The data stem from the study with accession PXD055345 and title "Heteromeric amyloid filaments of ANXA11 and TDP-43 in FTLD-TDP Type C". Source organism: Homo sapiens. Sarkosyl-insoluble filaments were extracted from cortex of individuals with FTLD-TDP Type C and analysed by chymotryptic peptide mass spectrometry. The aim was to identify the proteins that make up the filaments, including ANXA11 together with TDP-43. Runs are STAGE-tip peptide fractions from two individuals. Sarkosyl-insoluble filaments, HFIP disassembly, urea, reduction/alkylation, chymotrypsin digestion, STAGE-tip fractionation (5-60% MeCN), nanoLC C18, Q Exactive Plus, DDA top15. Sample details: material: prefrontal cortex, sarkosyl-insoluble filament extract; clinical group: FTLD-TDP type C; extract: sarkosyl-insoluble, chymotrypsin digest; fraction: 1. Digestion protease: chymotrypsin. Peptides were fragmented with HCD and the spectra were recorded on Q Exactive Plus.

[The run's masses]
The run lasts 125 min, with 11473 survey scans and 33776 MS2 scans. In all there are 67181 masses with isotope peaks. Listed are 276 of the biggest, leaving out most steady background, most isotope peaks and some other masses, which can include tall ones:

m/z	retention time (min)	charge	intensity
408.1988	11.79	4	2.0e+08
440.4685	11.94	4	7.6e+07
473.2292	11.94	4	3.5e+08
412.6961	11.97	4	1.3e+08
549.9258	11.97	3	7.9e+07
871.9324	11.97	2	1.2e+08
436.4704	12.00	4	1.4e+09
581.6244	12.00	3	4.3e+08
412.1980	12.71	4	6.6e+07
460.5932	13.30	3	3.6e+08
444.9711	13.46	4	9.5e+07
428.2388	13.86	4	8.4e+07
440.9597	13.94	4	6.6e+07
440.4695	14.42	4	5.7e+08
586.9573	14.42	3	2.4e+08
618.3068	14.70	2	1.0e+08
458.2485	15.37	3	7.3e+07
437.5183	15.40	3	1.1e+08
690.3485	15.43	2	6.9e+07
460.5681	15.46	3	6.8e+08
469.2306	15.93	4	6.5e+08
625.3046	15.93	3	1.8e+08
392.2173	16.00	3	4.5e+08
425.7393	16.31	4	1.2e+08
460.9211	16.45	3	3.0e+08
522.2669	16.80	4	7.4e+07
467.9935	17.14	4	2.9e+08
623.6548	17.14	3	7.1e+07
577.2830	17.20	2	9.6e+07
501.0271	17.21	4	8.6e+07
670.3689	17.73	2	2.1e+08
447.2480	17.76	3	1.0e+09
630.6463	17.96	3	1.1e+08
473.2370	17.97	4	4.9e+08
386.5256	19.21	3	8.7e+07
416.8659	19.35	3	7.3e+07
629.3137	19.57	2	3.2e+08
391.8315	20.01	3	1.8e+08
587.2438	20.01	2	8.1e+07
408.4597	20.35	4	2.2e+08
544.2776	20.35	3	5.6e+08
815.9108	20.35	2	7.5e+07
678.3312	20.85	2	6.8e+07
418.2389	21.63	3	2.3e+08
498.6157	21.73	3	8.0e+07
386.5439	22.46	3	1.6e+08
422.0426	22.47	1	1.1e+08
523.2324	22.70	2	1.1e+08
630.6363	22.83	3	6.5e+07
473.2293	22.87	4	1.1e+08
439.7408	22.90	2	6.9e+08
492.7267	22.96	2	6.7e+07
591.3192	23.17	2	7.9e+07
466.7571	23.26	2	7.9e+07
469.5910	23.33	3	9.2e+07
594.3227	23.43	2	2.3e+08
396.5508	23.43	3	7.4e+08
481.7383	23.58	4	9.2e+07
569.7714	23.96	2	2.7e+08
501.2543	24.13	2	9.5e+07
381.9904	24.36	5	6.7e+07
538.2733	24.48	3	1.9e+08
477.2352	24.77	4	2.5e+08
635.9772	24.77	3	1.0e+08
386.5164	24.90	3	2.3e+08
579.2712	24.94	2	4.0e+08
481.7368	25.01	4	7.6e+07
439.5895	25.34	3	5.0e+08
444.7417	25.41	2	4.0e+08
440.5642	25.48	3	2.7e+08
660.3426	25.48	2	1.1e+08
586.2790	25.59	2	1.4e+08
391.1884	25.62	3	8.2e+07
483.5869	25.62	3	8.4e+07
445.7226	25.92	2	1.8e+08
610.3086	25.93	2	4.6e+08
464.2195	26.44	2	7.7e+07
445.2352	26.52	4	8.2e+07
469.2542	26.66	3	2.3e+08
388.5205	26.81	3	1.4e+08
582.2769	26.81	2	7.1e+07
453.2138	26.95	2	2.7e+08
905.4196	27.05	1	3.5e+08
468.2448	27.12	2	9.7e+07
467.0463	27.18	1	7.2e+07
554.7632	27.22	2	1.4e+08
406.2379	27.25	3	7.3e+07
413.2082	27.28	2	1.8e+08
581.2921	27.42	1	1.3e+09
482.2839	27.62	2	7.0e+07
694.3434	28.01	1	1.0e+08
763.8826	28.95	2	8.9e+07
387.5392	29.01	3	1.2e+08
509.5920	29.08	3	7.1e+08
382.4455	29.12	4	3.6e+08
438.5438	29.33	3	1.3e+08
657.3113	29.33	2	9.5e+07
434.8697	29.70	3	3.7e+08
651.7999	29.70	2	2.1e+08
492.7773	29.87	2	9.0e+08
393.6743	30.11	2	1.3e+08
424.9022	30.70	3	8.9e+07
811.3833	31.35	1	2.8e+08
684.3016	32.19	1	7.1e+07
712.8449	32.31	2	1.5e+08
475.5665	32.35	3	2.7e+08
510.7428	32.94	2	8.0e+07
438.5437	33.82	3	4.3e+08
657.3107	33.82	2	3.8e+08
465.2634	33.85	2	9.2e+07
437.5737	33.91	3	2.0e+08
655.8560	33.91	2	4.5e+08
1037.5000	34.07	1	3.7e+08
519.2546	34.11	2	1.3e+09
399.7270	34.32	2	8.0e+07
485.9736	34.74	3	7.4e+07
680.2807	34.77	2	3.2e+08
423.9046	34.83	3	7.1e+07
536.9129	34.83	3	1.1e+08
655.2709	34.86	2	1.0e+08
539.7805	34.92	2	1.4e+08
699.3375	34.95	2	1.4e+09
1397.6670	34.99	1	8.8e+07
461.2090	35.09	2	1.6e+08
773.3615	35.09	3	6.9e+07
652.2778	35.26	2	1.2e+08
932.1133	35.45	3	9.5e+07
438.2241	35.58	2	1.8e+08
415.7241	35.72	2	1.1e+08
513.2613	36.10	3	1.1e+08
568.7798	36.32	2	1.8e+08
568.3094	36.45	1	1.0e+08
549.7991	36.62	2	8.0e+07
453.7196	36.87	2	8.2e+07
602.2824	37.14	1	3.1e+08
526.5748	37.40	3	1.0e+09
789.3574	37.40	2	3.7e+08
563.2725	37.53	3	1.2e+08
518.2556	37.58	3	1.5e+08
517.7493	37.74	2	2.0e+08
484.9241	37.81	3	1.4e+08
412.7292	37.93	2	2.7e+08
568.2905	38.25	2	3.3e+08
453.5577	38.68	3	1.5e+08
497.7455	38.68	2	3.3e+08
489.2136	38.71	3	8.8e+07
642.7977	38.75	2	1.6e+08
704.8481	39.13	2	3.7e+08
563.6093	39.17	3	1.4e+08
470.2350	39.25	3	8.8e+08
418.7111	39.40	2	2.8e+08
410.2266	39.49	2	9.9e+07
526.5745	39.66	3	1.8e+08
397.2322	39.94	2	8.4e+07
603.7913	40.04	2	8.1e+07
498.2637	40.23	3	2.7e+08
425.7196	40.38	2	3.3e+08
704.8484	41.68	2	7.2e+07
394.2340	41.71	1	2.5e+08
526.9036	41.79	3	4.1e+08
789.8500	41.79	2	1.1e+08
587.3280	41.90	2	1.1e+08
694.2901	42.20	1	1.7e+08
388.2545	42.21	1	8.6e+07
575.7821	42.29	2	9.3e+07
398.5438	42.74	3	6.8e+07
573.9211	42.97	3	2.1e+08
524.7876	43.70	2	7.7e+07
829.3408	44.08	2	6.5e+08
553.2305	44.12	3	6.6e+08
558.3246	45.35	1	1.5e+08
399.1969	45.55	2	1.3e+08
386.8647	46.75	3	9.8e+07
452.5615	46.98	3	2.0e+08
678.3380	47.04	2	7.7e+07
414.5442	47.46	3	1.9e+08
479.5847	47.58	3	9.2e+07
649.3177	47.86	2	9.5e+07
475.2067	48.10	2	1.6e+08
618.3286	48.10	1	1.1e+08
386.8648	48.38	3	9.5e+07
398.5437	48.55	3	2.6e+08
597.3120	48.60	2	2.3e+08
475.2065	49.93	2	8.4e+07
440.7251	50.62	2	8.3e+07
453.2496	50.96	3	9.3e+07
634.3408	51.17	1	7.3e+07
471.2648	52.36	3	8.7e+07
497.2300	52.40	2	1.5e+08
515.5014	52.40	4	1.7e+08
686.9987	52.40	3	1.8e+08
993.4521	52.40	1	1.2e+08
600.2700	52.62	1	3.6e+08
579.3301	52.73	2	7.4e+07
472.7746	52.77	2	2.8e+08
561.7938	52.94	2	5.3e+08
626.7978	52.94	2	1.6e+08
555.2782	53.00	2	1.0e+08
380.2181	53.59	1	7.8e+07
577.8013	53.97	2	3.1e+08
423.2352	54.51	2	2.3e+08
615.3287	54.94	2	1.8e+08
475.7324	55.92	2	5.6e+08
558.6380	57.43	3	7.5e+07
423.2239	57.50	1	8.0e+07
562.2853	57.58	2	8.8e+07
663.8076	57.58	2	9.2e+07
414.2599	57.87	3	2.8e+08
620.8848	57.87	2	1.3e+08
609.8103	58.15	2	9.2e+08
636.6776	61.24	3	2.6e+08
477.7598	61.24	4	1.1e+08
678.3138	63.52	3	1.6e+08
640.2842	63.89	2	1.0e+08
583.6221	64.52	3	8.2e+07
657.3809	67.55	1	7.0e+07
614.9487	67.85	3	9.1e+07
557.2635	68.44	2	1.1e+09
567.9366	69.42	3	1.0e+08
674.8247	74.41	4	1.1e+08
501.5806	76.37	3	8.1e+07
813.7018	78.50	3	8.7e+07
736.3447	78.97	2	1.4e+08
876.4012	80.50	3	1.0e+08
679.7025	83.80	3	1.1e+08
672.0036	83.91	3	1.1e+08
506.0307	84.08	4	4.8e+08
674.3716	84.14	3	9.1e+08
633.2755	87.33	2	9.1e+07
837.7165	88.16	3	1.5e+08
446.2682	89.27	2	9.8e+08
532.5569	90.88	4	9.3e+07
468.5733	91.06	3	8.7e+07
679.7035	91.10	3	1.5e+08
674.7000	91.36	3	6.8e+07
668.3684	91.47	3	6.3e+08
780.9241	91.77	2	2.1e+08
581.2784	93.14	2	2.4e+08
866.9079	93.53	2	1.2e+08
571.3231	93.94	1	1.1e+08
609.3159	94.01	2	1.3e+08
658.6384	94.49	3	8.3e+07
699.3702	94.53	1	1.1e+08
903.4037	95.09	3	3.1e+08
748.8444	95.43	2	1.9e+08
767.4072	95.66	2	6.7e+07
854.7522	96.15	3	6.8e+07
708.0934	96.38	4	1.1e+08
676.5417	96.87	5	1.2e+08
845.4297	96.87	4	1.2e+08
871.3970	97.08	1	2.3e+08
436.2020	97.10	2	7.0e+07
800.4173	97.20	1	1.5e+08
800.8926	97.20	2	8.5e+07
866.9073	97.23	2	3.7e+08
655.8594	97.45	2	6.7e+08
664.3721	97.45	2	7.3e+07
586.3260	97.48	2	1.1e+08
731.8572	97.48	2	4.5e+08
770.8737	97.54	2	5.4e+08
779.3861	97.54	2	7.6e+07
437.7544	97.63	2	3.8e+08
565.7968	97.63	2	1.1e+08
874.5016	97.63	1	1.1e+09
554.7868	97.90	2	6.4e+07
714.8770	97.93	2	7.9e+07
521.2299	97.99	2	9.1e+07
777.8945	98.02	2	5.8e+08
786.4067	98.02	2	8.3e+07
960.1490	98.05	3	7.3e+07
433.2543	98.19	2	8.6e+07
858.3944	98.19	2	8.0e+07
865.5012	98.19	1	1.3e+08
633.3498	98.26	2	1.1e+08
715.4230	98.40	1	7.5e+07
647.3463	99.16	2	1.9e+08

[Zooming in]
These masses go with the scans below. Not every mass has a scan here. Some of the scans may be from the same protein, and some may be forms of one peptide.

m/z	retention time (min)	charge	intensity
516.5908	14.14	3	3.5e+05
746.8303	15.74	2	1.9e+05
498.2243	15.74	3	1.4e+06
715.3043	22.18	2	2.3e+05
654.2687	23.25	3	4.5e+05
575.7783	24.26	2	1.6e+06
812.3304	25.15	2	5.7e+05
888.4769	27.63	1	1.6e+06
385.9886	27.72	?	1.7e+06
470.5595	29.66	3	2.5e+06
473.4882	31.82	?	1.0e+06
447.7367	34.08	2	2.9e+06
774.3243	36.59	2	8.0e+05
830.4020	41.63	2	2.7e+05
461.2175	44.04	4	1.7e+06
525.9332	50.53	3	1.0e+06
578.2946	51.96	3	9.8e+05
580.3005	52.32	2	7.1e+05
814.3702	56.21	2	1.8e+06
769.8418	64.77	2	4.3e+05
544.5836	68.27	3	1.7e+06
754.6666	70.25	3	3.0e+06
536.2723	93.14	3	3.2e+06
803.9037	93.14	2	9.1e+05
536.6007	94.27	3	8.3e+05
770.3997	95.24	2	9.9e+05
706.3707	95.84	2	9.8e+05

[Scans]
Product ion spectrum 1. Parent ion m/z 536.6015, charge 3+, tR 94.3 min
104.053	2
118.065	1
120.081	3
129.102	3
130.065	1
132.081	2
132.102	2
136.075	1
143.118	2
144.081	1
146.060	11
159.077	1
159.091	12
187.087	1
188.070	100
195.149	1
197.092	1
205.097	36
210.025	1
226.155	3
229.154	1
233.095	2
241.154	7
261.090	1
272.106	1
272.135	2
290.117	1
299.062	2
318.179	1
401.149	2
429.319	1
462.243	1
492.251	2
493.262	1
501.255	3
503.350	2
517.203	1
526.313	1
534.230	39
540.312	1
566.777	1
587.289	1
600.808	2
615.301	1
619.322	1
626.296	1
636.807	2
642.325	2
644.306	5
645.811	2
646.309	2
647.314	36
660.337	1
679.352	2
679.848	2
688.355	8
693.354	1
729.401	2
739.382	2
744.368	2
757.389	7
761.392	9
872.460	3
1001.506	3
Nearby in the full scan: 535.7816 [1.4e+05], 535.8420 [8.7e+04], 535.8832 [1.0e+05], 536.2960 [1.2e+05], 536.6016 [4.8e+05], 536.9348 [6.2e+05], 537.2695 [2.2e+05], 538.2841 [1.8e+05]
Best candidate: RN(+0.98)FDIPKEMTGIW
Probability: 0.99
Protein: Chloride intracellular channel protein 4 (CLIC4, Q9Y696)
Explained peaks:
104.05: imm M
120.08: imm F
159.08: int(TG)
159.09: imm W
187.09: y1-H2O
205.10: y1
226.16: int(PK)
233.10: int(MT)
261.09: int(EM)
272.11: int(MTG-H2O)
272.14: b2
290.12: int(MTG)
318.18: y2
492.25: b8-H2O²⁺
501.26: b8²⁺
517.20: b4-NH3
534.23: b4
566.78: b9²⁺
587.29: int(PKEMT)
619.32: a5
636.81: b11-H2O²⁺
644.31: int(PKEMTG)
645.81: b11²⁺
646.31: b11²⁺ isotope
647.31: b5
693.35: b12-H2O²⁺
744.37: b6
872.46: b7
1001.51: b8

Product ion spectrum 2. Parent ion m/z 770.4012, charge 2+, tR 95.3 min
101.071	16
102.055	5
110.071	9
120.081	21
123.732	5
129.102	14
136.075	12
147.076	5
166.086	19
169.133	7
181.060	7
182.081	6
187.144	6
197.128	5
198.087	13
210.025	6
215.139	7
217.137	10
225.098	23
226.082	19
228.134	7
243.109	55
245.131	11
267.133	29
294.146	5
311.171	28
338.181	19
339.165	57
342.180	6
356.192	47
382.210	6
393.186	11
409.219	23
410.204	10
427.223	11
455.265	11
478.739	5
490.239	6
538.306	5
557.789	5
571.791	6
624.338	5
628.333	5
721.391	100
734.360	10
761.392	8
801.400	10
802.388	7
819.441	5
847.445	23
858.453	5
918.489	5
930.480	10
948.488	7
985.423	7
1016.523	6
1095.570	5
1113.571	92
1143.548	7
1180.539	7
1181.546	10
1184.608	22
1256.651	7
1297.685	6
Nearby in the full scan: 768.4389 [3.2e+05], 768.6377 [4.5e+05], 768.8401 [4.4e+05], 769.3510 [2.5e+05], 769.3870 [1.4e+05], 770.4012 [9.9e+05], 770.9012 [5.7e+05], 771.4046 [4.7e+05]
Best candidate: QNLAPGTHPPFITF
Probability: 0.99
Protein: Chloride intracellular channel protein 4 (CLIC4, Q9Y696)
Explained peaks:
101.07: a1
110.07: imm H
120.08: imm F
166.09: y1
187.14: int(IT-CO)
197.13: int(IT-H2O)
215.14: int(IT)
225.10: b2-H2O
226.08: b2-NH3
228.13: int(NL)
243.11: b2
267.13: y2
338.18: b3-H2O
339.17: b3-NH3
342.18: int(PPF)
356.19: b3
393.19: int(PGTH)
409.22: b4-H2O
410.20: b8²⁺
455.27: int(PPFI)
490.24: int(PGTHP)
571.79: b11-H2O²⁺
624.34: y5
628.33: b12-H2O²⁺
721.39: y6
761.39: p-H2O²⁺
801.40: b8-H2O
802.39: b8-NH3
858.45: y7
1016.52: y9
1095.57: y10-H2O
1113.57: y10
1143.55: b11-NH3
1184.61: y11
1256.65: b12-NH3
1297.69: y12

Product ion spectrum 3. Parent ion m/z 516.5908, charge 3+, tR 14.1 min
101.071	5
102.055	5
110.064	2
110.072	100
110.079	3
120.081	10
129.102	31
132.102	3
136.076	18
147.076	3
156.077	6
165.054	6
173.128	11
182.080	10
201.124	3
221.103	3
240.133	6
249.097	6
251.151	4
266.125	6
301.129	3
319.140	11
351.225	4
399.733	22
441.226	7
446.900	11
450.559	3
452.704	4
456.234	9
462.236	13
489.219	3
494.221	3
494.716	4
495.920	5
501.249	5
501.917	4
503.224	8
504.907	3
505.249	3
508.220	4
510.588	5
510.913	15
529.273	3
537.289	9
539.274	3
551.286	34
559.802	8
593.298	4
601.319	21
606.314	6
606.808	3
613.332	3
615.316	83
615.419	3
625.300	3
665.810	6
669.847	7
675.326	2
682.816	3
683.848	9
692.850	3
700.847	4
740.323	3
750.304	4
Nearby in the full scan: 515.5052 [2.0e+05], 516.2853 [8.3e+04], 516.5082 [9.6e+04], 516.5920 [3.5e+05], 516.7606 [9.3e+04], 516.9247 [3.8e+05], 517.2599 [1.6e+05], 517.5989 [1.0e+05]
Best candidate: TVVRRAN(+0.98)SSEQHY
Probability: 0.85
Protein: WD repeat and FYVE domain-containing protein 3 (WDFY3, Q8IZQ1)
Explained peaks:
101.07: imm Q
102.06: imm E
110.07: imm H
136.08: imm Y
173.13: a2
182.08: y1
201.12: b2
266.13: int(QH)
301.13: y2-H2O
319.14: y2
399.73: b7²⁺
510.59: p-H2O³⁺
510.91: p-NH3³⁺
551.29: b10²⁺
606.31: b11-H2O²⁺
606.81: b11-NH3²⁺
615.32: b11²⁺
665.81: y11-NH3²⁺
675.33: b12-NH3²⁺
683.85: b12²⁺
750.30: y6

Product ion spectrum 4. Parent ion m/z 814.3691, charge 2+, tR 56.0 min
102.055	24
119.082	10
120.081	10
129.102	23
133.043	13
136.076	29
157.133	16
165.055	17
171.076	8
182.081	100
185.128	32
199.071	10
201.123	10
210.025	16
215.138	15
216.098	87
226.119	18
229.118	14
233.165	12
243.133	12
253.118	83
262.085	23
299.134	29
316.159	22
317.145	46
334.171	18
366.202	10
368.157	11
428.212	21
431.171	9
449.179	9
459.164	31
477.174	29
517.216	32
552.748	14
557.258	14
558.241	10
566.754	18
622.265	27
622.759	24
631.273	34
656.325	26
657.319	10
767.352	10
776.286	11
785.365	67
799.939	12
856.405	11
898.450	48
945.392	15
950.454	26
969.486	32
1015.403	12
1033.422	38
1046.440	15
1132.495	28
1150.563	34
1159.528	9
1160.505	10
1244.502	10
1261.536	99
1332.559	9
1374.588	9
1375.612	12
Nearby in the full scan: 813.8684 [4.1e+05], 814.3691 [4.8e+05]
Best candidate: TNTC(+57.02)PSDKEVEIAY isolated at M+1
Probability: 0.99
Protein: Chloride intracellular channel protein 4 (CLIC4, Q9Y696)
Explained peaks:
102.06: imm E
133.04: imm C(cam)
136.08: imm Y
157.13: int(IA-CO)
182.08: y1
185.13: int(IA)
199.07: b2-NH3
201.12: int(EV-CO)
215.14: int(EI-CO)
216.10: b2
229.12: int(EV)
243.13: int(EI)
253.12: y2
262.09: int(TC(+57.02))
299.13: b3-H2O
317.15: b3
366.20: y3
428.21: int(PSDK)
449.18: a4
459.16: b4-H2O
477.17: b4
517.22: b9²⁺
557.26: int(PSDKE)
558.24: b10-NH3²⁺
566.75: b10²⁺
622.27: b11-H2O²⁺
622.76: b11-NH3²⁺
631.27: b11²⁺
656.33: int(PSDKEV)
776.29: b7
1033.42: b9
1132.50: b10
1150.56: y10
1244.50: b11-NH3
1261.54: b11

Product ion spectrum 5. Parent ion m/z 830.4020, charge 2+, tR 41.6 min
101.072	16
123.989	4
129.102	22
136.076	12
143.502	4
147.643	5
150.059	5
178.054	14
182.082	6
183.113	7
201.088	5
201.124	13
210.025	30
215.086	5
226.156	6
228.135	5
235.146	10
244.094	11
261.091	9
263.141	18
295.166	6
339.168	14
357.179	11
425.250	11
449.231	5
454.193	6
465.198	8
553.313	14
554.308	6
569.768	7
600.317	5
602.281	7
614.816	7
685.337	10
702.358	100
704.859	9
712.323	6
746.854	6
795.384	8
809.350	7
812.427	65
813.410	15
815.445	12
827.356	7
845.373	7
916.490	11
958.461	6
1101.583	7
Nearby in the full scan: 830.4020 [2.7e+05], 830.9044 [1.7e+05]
Best candidate: EVQDSGQTIPKAQQM
Probability: 0.90
Protein: mRNA export factor RAE1 (RAE1, P78406)
Explained peaks:
101.07: imm Q
150.06: y1
201.12: a2
261.09: y2-NH3
339.17: b3-H2O
357.18: b3
425.25: int(PKAQ)
454.19: b4-H2O
553.31: int(PKAQQ)
685.34: y6-NH3
702.36: y6
815.45: y7
827.36: b8-H2O
845.37: b8
916.49: y8
958.46: b9
1101.58: y10

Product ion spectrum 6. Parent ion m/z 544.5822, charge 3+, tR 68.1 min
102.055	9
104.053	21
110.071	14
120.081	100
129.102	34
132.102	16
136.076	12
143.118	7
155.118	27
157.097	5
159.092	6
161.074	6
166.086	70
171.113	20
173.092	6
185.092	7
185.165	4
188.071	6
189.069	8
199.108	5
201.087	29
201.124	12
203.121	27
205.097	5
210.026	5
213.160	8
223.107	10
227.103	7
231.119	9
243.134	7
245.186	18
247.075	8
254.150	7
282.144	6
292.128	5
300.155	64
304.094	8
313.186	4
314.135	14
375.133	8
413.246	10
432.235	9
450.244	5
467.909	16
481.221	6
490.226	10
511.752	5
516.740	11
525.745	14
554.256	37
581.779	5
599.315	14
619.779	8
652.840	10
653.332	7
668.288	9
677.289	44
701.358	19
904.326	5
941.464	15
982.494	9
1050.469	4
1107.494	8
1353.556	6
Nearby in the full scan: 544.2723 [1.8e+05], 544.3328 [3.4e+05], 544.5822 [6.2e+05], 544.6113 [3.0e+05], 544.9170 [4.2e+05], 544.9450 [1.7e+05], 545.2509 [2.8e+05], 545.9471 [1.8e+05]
Best candidate: SPKHPESN(+0.98)TAGMDIF
Probability: 0.90
Protein: Chloride intracellular channel protein 4 (CLIC4, Q9Y696)
Explained peaks:
102.06: imm E
104.05: imm M
110.07: imm H
120.08: imm F
157.10: b3²⁺
161.07: int(GM-CO)
166.09: y1
173.09: int(TA)
185.09: b2
189.07: int(GM)
199.11: int(PE-CO)
227.10: int(PE)
247.08: int(MD)
304.09: int(GMD)
313.19: b3
314.14: int(PES)
375.13: int(AGMD)
432.24: b4-H2O
450.24: b4
481.22: b9-H2O²⁺
490.23: b9²⁺
516.74: b10-H2O²⁺
525.75: b10²⁺
554.26: b11²⁺
619.78: b12²⁺
668.29: b13-H2O²⁺
677.29: b13²⁺
1050.47: b10
1107.49: b11
1353.56: b13

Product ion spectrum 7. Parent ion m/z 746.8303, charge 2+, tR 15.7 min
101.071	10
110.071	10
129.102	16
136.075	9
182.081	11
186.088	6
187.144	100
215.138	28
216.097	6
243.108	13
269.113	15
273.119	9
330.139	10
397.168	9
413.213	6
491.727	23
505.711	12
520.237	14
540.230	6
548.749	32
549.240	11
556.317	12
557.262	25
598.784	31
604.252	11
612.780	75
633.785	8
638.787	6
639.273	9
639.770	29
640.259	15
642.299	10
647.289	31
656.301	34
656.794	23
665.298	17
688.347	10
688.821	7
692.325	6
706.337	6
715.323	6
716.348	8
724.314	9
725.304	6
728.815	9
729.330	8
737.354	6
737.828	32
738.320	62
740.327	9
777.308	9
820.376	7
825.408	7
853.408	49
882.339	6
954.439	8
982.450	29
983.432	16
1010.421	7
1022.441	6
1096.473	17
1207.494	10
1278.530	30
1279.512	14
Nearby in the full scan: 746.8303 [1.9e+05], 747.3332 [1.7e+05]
Best candidate: TIANRC(+57.02)HEGGQSY
Probability: 0.99
Protein: Fibronectin (FN1, P02751)
Explained peaks:
101.07: imm Q
110.07: imm H
136.08: imm Y
182.08: y1
186.09: int(AN)
187.14: a2
215.14: b2
216.10: int(QS)
243.11: int(GGQ)
269.11: y2
273.12: int(GQS)
330.14: int(GGQS)
397.17: y3
491.73: b8²⁺
520.24: b9²⁺
540.23: b10-NH3²⁺
548.75: b10²⁺
556.32: b5
604.25: y10²⁺
612.78: b11²⁺
639.77: y11²⁺
640.26: y6
647.29: b12-H2O²⁺
656.30: b12²⁺
716.35: b6
737.83: p-H2O²⁺
738.32: p-NH3²⁺
777.31: y7
825.41: a7
853.41: b7
982.45: b8
1022.44: b9-NH3
1207.49: y10
1278.53: y11

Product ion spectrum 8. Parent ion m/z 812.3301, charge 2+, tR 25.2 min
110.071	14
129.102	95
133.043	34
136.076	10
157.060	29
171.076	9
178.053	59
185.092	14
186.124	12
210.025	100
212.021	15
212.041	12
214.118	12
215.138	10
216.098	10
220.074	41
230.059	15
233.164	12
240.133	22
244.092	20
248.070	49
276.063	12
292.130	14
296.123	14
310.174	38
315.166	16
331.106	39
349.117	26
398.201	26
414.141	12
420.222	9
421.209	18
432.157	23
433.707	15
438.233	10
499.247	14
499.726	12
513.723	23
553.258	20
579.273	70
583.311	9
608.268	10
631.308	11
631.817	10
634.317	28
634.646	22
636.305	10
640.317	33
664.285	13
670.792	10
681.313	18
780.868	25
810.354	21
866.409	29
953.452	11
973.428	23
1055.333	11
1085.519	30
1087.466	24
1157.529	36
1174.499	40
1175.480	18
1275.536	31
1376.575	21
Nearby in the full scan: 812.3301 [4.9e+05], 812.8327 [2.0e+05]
Best candidate: C(+57.02)STTSNYEQDQKY
Probability: 0.99
Protein: Fibronectin (FN1, P02751)
Explained peaks:
133.04: a1
136.08: imm Y
220.07: a2
230.06: b2-H2O
248.07: b2
310.17: y2
331.11: b3-H2O
349.12: b3
420.22: y3-H2O
421.21: y3-NH3
432.16: b4-H2O
438.23: y3
553.26: y4
664.29: y5-NH3
681.31: y5
810.35: y6
973.43: y7
1087.47: y8
1174.50: y9
1275.54: y10
1376.58: y11

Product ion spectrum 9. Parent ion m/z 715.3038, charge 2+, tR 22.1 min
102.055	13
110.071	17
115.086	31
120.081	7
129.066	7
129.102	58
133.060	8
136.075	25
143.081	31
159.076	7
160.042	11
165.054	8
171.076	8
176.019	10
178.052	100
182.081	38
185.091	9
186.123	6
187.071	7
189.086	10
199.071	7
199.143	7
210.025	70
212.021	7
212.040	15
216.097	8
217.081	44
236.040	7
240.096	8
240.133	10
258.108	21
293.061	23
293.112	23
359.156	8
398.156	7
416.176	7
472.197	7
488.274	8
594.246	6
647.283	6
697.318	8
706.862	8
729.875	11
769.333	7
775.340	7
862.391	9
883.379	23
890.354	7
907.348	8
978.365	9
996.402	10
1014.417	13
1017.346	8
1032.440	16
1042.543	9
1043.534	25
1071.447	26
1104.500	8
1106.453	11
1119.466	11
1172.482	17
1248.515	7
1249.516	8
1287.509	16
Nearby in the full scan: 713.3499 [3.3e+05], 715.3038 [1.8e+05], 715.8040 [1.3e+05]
Best candidate: AADTGMNRSQSEY
Probability: 0.99
Protein: WD repeat and FYVE domain-containing protein 3 (WDFY3, Q8IZQ1)
Explained peaks:
102.06: imm E
115.09: a2
136.08: imm Y
143.08: b2
182.08: y1
240.10: b3-H2O
258.11: b3
293.11: y2-H2O
359.16: b4
398.16: y3
416.18: b5
769.33: y6
883.38: y7
996.40: y8-H2O
1014.42: y8
1032.44: b10
1071.45: y9
1119.47: b11
1172.48: y10
1248.52: b12
1249.52: b12 isotope
1287.51: y11

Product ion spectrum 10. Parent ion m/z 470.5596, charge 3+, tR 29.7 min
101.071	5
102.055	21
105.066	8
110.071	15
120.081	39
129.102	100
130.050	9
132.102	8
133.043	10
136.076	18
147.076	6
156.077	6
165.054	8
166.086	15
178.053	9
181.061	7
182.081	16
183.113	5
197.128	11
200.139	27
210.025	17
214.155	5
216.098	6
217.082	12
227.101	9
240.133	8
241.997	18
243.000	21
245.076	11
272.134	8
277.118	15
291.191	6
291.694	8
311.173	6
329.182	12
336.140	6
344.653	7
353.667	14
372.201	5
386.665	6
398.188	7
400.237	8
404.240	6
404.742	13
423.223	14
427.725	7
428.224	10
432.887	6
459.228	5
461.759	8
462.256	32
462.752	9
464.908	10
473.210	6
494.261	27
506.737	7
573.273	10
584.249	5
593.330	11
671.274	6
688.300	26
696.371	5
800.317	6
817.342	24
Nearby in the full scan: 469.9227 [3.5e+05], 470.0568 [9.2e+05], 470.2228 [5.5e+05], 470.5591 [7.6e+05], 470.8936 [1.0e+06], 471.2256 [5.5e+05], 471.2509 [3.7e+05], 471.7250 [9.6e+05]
Best candidate: SQRSNDEVAKEF
Probability: 0.99
Protein: Protein unc-13 homolog A (UNC13A, Q9UPW8)
Explained peaks:
101.07: imm Q
102.06: imm E
120.08: imm F
166.09: y1
216.10: b2
277.12: y2-H2O
311.17: int(AKE-H2O)
329.18: int(AKE)
336.14: b6-NH3²⁺
344.65: b6²⁺
372.20: b3
423.22: y3
459.23: b4
473.21: int(RSND)
494.26: y4
573.27: b5
593.33: y5
671.27: b6-NH3
688.30: b6
800.32: b7-NH3
817.34: b7

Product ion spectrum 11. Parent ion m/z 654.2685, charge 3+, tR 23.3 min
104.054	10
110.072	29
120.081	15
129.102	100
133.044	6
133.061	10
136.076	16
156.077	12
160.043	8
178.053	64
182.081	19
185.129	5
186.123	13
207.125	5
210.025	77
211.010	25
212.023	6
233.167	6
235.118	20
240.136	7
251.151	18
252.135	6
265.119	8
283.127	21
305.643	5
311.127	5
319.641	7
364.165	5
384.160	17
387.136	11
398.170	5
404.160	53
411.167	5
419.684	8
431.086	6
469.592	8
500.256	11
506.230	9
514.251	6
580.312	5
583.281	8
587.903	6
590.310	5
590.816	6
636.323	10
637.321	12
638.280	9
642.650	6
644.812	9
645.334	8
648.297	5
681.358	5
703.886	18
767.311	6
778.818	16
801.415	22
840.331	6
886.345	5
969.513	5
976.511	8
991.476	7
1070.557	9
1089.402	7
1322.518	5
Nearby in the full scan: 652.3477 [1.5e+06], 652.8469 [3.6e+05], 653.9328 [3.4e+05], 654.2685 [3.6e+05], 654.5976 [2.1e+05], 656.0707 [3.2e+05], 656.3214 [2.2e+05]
Best candidate: KC(+57.02)DPHEATC(+57.02)YDDGKTY isolated at M+1
Probability: 0.90
Protein: Fibronectin (FN1, P02751)
Explained peaks:
110.07: imm H
133.04: imm C(cam)
136.08: imm Y
182.08: y1
265.12: y2-H2O
283.13: y2
311.13: b5-NH3²⁺
319.64: b5²⁺
384.16: b6²⁺
387.14: b3-NH3
404.16: b3
411.17: b7-NH3²⁺
419.68: b7²⁺
583.28: y5
638.28: b5
767.31: b6
778.82: y13²⁺
1322.52: y11

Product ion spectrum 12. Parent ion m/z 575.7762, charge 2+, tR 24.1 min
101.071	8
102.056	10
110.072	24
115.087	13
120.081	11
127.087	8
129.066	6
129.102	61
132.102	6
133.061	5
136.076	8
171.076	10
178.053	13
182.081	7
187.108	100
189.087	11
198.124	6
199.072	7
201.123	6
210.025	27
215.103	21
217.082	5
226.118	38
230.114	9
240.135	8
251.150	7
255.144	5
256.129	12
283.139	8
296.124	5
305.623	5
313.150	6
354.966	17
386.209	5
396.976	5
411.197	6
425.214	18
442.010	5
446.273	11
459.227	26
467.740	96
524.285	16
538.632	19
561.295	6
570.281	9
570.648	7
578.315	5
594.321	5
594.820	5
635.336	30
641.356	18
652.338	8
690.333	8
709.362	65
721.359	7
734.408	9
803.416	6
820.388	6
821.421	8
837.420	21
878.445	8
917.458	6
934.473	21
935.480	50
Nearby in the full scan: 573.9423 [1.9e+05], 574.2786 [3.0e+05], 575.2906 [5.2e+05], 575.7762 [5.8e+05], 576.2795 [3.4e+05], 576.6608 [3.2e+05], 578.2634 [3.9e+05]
Best candidate: ESPQGQVSRY
Probability: 0.99
Protein: Fibronectin (FN1, P02751)
Explained peaks:
101.07: imm Q
102.06: a1
136.08: imm Y
182.08: y1
189.09: a2
199.07: b2-H2O
217.08: b2
283.14: int(PQG)
296.12: b3-H2O
313.15: int(SPQ)
411.20: int(PQGQ)
425.21: y3
459.23: y8-NH3²⁺
467.74: y8²⁺
524.29: y4
652.34: y5
709.36: y6
820.39: y7-NH3
837.42: y7
934.47: y8

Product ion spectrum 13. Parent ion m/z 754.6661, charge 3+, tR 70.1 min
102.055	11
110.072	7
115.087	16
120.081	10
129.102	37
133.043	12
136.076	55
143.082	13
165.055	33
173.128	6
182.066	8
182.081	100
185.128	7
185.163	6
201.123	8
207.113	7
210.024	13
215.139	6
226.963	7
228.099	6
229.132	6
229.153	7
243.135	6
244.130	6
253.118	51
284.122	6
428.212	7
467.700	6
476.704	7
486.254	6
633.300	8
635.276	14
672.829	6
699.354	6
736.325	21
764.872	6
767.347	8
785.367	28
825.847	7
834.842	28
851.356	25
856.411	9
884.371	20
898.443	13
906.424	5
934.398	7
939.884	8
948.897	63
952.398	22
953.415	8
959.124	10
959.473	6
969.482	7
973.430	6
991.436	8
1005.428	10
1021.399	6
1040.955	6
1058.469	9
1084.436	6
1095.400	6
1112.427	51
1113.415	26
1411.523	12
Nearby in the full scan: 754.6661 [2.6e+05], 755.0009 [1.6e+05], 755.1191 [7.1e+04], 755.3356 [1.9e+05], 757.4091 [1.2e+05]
Best candidate: SRDEFTN(+0.98)TC(+57.02)PSDKEVEIAY
Probability: 0.99
Protein: Chloride intracellular channel protein 4 (CLIC4, Q9Y696)
Explained peaks:
102.06: imm E
120.08: imm F
133.04: imm C(cam)
136.08: imm Y
182.08: y1
185.13: int(IA)
215.14: int(EI-CO)
243.14: int(EI)
244.13: int(DK)
253.12: y2
428.21: int(PSDK)
467.70: b8-H2O²⁺
476.70: b8²⁺
486.25: int(KEVE)
635.28: b5
736.33: b6
834.84: b14²⁺
851.36: b7
884.37: b15²⁺
934.40: b8-H2O
939.88: b16-H2O²⁺
948.90: b16²⁺
952.40: b8
1005.43: b17²⁺
1040.96: b18²⁺
1084.44: a9
1095.40: b9-NH3
1112.43: b9

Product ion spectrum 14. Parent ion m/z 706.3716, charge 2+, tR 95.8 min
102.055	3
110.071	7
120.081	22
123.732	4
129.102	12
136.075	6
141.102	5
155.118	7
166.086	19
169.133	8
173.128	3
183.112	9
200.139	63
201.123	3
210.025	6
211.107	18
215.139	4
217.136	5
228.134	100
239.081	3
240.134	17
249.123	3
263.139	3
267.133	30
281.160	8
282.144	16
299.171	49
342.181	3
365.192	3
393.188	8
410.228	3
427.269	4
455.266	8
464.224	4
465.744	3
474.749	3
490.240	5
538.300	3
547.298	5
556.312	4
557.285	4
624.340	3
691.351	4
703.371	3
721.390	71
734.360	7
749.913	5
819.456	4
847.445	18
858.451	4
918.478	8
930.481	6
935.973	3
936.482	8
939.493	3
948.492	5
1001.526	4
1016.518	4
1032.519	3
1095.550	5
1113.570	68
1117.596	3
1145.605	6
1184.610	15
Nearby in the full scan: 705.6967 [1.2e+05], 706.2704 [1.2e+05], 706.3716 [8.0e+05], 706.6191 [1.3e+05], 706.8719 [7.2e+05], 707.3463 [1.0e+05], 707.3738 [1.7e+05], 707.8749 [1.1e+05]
Relative to scan 2, the neutral mass is about 128.06 Da lighter. Recurring here: that scan's y1, y2, y5, y6, y7, y9, y10 and y11. Moved by the same mass: that scan's b3 to 228.13 (b2 here).
Best candidate: NLAPGTHPPFITF
Probability: 0.98
Protein: Chloride intracellular channel protein 4 (CLIC4, Q9Y696) (or a close relative)
Explained peaks:
110.07: imm H
120.08: imm F
166.09: y1
200.14: a2
211.11: b2-NH3
215.14: int(IT)
228.13: b2
249.12: y2-H2O
267.13: y2
281.16: b3-H2O
282.14: b3-NH3
299.17: b3
342.18: int(PPF)
393.19: int(PGTH)
455.27: int(PPFI)
490.24: int(PGTHP)
556.31: int(PPFIT)
557.29: y10²⁺
624.34: y5
691.35: b7
721.39: y6
858.45: y7
1016.52: y9
1032.52: b10
1095.55: y10-H2O
1113.57: y10
1145.61: b11
1184.61: y11

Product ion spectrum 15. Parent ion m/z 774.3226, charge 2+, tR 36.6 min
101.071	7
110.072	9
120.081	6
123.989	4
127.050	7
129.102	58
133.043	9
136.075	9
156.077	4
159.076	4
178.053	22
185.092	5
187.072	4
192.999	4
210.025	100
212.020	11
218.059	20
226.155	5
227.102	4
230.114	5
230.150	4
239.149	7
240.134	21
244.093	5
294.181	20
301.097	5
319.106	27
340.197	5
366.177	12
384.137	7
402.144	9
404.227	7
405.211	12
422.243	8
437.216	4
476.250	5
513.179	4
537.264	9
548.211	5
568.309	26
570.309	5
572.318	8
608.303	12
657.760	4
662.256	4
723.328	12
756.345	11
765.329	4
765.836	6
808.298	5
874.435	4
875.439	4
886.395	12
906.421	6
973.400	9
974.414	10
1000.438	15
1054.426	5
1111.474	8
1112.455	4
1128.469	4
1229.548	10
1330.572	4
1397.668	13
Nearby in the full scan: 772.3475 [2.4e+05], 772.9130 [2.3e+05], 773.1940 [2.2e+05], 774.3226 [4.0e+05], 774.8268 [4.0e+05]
Best candidate: C(+57.02)GTTQNYDADQKF
Probability: 0.99
Protein: Fibronectin (FN1, P02751)
Explained peaks:
101.07: imm Q
120.08: imm F
133.04: a1
136.08: imm Y
218.06: b2
294.18: y2
301.10: b3-H2O
319.11: b3
402.14: b4-H2O
404.23: y3-H2O
405.21: y3-NH3
422.24: y3
537.26: y4
548.21: b5
608.30: y5
662.26: b6
723.33: y6
765.33: p-H2O²⁺
765.84: p-H2O²⁺ isotope
808.30: b7-NH3
886.40: y7
1000.44: y8
1111.47: y9-NH3
1229.55: y10
1330.57: y11

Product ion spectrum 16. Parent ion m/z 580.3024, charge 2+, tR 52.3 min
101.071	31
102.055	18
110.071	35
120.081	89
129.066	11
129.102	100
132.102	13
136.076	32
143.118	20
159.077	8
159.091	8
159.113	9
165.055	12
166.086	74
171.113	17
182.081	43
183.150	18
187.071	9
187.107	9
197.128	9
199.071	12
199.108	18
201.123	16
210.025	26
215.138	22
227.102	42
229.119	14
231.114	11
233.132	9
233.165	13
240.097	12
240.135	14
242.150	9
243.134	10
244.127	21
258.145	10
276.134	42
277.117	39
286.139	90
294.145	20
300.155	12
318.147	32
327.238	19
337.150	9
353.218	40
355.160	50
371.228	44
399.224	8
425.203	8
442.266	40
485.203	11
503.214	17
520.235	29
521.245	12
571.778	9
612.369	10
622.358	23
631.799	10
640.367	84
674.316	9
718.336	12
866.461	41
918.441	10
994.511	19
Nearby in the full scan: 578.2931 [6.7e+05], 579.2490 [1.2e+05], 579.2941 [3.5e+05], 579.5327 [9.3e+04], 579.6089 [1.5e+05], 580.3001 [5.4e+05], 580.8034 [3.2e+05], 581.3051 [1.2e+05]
Best candidate: KVVDPTPEQF
Probability: 0.99
Protein: RAF proto-oncogene serine/threonine-protein kinase (RAF1, P04049)
Explained peaks:
101.07: imm Q
102.06: imm E
120.08: imm F
166.09: y1
276.13: y2-H2O
277.12: y2-NH3
294.15: y2
327.24: b3
337.15: int(PEQ-H2O)
355.16: int(PEQ)
425.20: int(PTPE)
442.27: b4
503.21: y4-NH3
520.24: y4
612.37: a6
622.36: b6-H2O
640.37: b6
718.34: y6
866.46: b8
994.51: b9

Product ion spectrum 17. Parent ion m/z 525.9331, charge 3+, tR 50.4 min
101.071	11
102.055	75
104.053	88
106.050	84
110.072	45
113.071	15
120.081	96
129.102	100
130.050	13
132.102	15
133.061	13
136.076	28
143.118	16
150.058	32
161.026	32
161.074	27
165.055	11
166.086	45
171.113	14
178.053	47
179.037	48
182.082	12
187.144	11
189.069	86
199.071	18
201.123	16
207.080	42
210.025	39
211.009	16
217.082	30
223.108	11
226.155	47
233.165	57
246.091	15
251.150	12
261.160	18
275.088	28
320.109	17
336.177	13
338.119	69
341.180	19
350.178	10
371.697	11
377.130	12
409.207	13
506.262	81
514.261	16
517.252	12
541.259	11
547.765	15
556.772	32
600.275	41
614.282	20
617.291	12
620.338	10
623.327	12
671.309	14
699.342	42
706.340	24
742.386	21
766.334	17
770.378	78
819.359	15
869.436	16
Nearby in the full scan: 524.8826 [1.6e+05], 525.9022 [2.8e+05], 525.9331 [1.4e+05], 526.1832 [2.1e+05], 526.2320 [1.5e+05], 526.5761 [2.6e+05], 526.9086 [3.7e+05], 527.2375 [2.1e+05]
Best candidate: AQREDVAVAEPKDF isolated at M+1
Probability: 0.99
Protein: Protein unc-13 homolog A (UNC13A, Q9UPW8)
Explained peaks:
101.07: imm Q
102.06: imm E
120.08: imm F
166.09: y1
341.18: int(PKD)
350.18: b6²⁺
409.21: y3
506.26: y4
600.28: b5
617.29: y5-H2O
699.34: b6
706.34: y6
742.39: a7
770.38: b7

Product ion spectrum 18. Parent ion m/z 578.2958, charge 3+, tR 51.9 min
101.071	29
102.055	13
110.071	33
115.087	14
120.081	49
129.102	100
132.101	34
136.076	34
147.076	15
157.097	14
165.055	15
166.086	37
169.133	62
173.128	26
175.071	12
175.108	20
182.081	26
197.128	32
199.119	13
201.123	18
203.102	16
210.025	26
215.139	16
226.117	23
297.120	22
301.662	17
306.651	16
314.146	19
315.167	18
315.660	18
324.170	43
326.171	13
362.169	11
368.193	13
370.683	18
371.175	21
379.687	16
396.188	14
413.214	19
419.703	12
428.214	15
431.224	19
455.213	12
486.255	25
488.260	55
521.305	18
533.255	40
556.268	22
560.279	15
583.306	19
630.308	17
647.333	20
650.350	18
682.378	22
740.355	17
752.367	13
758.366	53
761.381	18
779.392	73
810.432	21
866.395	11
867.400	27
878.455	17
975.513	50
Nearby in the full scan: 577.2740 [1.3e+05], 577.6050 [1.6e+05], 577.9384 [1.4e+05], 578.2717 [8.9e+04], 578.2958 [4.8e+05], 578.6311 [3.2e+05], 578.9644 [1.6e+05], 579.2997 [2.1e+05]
Best candidate: TTKDSPQPVEEKVGAF
Probability: 0.99
Protein: Ubiquinol-cytochrome c reductase complex assembly factor 1 (UQCC1, Q9NVA1)
Explained peaks:
101.07: imm Q
102.06: imm E
120.08: imm F
157.10: b3-H2O²⁺
166.09: y1
169.13: int(PV-CO)
175.11: a2
197.13: int(PV)
203.10: b2
226.12: int(PQ)
306.65: b6-H2O²⁺
315.66: b6²⁺
326.17: int(PVE)
370.68: b7-H2O²⁺
371.18: b7-NH3²⁺
379.69: b7²⁺
419.70: b8-NH3²⁺
428.21: b8²⁺
431.22: y8-NH3²⁺
455.21: int(PVEE)
486.26: int(VEEK)
488.26: y9²⁺
521.31: y5
533.26: b5
583.31: int(PVEEK)
630.31: b6
650.35: y6
682.38: int(PVEEKV)
740.36: b7-H2O
758.37: b7
761.38: y7-H2O
779.39: y7
878.46: y8
975.51: y9

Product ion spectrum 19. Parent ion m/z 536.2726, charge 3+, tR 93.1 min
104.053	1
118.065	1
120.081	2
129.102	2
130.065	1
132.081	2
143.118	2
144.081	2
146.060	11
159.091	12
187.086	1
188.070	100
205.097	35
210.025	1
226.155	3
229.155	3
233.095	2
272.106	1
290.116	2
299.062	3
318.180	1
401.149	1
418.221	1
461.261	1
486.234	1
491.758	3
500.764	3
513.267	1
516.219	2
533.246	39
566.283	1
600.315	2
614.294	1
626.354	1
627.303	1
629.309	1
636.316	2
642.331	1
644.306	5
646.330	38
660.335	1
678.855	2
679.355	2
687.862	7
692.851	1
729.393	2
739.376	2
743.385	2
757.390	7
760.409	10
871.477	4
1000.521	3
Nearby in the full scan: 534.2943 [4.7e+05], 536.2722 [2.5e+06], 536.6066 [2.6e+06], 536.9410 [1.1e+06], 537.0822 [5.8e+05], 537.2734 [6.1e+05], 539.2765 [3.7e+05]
Against scan 1, this peptide measures about 0.99 Da lighter. Shared peaks include scan 1's y1 and y2. Moved by the same mass: that scan's b4 to 533.25, b5 to 646.33, b6 to 743.39, b7 to 871.48, b8 to 1000.52.
Best candidate: RNFDIPKEMTGIW
Probability: 0.99
Protein: Chloride intracellular channel protein 4 (CLIC4, Q9Y696)
Explained peaks:
104.05: imm M
120.08: imm F
159.09: imm W
187.09: y1-H2O
205.10: y1
226.16: int(PK)
233.10: int(MT)
272.11: int(MTG-H2O)
290.12: int(MTG)
318.18: y2
418.22: b3
486.23: int(PKEM)
491.76: b8-H2O²⁺
500.76: b8²⁺
516.22: b4-NH3
533.25: b4
566.28: b9²⁺
629.31: b5-NH3
636.32: b11-H2O²⁺
644.31: int(PKEMTG)
646.33: b5
692.85: b12-H2O²⁺
743.39: b6
871.48: b7
1000.52: b8

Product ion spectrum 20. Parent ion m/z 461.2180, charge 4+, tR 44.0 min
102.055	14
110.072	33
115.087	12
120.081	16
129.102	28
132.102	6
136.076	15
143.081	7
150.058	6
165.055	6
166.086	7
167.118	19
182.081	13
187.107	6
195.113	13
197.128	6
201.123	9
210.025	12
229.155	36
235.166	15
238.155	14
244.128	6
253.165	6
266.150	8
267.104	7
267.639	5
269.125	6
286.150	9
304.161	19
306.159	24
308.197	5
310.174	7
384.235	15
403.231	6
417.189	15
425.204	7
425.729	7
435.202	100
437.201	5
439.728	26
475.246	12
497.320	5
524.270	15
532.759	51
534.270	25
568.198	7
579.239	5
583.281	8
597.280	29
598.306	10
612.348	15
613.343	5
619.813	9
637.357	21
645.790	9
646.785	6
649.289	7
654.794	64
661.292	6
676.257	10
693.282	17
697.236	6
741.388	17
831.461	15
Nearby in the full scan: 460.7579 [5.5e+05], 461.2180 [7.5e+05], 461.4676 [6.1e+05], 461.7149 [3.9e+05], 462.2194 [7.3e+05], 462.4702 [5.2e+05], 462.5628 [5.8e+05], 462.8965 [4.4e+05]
Best candidate: no peptide assigned

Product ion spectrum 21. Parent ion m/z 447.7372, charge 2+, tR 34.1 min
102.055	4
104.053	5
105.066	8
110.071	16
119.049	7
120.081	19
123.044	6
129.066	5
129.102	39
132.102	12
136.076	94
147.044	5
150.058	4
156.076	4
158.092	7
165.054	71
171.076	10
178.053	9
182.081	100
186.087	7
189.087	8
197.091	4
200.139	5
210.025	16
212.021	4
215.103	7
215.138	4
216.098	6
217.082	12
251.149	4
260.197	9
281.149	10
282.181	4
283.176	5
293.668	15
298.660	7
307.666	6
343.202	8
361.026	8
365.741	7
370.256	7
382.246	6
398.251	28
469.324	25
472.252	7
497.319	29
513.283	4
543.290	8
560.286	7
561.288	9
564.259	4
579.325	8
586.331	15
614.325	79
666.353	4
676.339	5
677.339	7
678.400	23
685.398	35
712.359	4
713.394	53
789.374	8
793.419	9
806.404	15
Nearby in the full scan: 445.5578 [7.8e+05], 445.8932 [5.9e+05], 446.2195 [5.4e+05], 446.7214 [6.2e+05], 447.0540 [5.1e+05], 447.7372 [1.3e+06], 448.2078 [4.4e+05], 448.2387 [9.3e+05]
Best candidate: TDVRAAVY
Probability: 0.99
Protein: Fibronectin (FN1, P02751)
Explained peaks:
136.08: imm Y
182.08: y1
189.09: a2
215.10: int(DV)
217.08: b2
281.15: y2
298.66: b6-H2O²⁺
307.67: b6²⁺
398.25: int(VRAA)
472.25: b4
543.29: b5
579.33: y5
586.33: a6
614.33: b6
685.40: a7
713.39: b7
793.42: y7

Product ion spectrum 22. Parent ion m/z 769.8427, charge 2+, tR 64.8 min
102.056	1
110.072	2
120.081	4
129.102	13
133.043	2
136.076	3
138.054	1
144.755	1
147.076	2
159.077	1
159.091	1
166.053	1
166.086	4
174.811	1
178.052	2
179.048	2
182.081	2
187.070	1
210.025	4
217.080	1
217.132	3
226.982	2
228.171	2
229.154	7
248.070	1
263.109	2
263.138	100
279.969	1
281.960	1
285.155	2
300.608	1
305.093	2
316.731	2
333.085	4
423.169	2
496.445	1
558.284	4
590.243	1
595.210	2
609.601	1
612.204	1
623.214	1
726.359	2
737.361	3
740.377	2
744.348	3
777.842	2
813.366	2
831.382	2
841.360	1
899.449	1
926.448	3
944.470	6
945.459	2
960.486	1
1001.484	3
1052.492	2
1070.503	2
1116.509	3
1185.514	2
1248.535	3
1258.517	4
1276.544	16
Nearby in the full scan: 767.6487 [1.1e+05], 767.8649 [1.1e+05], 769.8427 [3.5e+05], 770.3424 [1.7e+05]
Best candidate: VKAGSDGESIGN(+0.98)C(+57.02)PF
Probability: 0.99
Protein: Chloride intracellular channel protein 4 (CLIC4, Q9Y696) (or a close relative)
Explained peaks:
102.06: imm E
120.08: imm F
133.04: imm C(cam)
159.08: int(GE-CO)
166.09: y1
187.07: int(GE)
217.08: int(ES)
228.17: b2
263.14: y2
333.09: int(GN(+0.98)C(+57.02))
423.17: y3
558.28: b6
595.21: y5
744.35: b8
813.37: b9-H2O
831.38: b9
926.45: b10-H2O
944.47: b10
1001.48: b11
1116.51: b12
1258.52: b13-H2O
1276.54: b13

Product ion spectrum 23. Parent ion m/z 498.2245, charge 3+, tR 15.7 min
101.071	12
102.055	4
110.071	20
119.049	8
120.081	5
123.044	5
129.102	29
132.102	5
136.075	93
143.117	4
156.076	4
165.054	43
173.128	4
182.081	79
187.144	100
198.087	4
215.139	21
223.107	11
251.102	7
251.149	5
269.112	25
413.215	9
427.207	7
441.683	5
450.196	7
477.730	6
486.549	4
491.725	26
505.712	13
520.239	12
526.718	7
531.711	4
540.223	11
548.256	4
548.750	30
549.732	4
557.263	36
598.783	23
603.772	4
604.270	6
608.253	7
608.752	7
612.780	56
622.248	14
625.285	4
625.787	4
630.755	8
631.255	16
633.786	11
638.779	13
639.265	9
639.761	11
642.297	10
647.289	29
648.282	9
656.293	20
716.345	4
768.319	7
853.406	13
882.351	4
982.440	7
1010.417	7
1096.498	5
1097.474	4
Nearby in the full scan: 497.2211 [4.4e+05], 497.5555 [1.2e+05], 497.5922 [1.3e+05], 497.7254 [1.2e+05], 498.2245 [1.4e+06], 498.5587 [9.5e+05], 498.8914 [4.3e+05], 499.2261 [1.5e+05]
The same neutral mass as scan 7, in a different charge state and at about the same time. Shared peaks include scan 7's b8²⁺, b9²⁺, b10²⁺, b11²⁺, b12²⁺, y1, y2 and y11²⁺.
Best candidate: TIANRC(+57.02)HEGGQSY
Probability: 0.99
Protein: Fibronectin (FN1, P02751)
Explained peaks:
101.07: imm Q
102.06: imm E
110.07: imm H
136.08: imm Y
182.08: y1
187.14: a2
215.14: b2
251.10: y2-H2O
269.11: y2
427.21: b7²⁺
491.73: b8²⁺
520.24: b9²⁺
548.75: b10²⁺
603.77: b11-H2O²⁺
604.27: b11-NH3²⁺
612.78: b11²⁺
622.25: y6-H2O
630.76: y11-H2O²⁺
631.26: y11-NH3²⁺
639.76: y11²⁺
647.29: b12-H2O²⁺
656.29: b12²⁺
716.35: b6
853.41: b7
982.44: b8
1096.50: b10

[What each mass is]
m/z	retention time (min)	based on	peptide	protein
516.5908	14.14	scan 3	TVVRRAN(+0.98)SSEQHY	WDFY3
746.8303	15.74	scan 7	TIANRC(+57.02)HEGGQSY	FN1
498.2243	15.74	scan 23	TIANRC(+57.02)HEGGQSY	FN1
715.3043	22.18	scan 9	AADTGMNRSQSEY	WDFY3
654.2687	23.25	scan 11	KC(+57.02)DPHEATC(+57.02)YDDGKTY isolated at M+1	FN1
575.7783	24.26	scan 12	ESPQGQVSRY	FN1
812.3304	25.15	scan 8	C(+57.02)STTSNYEQDQKY	FN1
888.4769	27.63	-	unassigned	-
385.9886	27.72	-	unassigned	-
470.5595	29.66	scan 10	SQRSNDEVAKEF	UNC13A
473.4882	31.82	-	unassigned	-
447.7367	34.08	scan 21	TDVRAAVY	FN1
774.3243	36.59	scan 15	C(+57.02)GTTQNYDADQKF	FN1
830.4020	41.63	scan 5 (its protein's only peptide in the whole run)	EVQDSGQTIPKAQQM	RAE1 (rests on one peptide)
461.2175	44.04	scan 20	unassigned	-
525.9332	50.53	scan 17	AQREDVAVAEPKDF isolated at M+1	UNC13A
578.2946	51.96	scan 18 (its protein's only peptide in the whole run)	TTKDSPQPVEEKVGAF	UQCC1 (rests on one peptide)
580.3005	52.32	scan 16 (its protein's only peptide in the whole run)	KVVDPTPEQF	RAF1 (rests on one peptide)
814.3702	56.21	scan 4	TNTC(+57.02)PSDKEVEIAY isolated at M+1	CLIC4
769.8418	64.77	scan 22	VKAGSDGESIGN(+0.98)C(+57.02)PF	CLIC4 (or a close relative)
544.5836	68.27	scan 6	SPKHPESN(+0.98)TAGMDIF	CLIC4
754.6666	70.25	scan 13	SRDEFTN(+0.98)TC(+57.02)PSDKEVEIAY	CLIC4
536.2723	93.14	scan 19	RNFDIPKEMTGIW	CLIC4
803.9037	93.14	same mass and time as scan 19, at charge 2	RNFDIPKEMTGIW	CLIC4
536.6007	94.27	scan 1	RN(+0.98)FDIPKEMTGIW	CLIC4
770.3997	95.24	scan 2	QNLAPGTHPPFITF	CLIC4
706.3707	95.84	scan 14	NLAPGTHPPFITF	CLIC4 (or a close relative)

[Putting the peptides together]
- Scans 1, 2, 4, 6, 13, 14, 19 and 22: 7 peptides of Chloride intracellular channel protein 4 (CLIC4, Q9Y696). These scans cover residues 23-37, 67-80, 108-122, 206-218 and 226-244 of its 253 residues. 2 of the peptides could also come from a close relative.
- Scans 3 and 9: 2 peptides of WD repeat and FYVE domain-containing protein 3 (WDFY3, Q8IZQ1). These scans cover residues 1124-1136 and 1932-1944 of its 3526 residues.
- Scans 7, 8, 11, 12, 15, 21 and 23: 6 peptides of Fibronectin (FN1, P02751). These scans cover residues 136-148, 287-294, 386-398, 446-458, 1744-1753 and 2378-2393 of its 2477 residues.
- Scans 10 and 17: 2 peptides of Protein unc-13 homolog A (UNC13A, Q9UPW8). These scans cover residues 359-372 and 1673-1684 of its 1703 residues.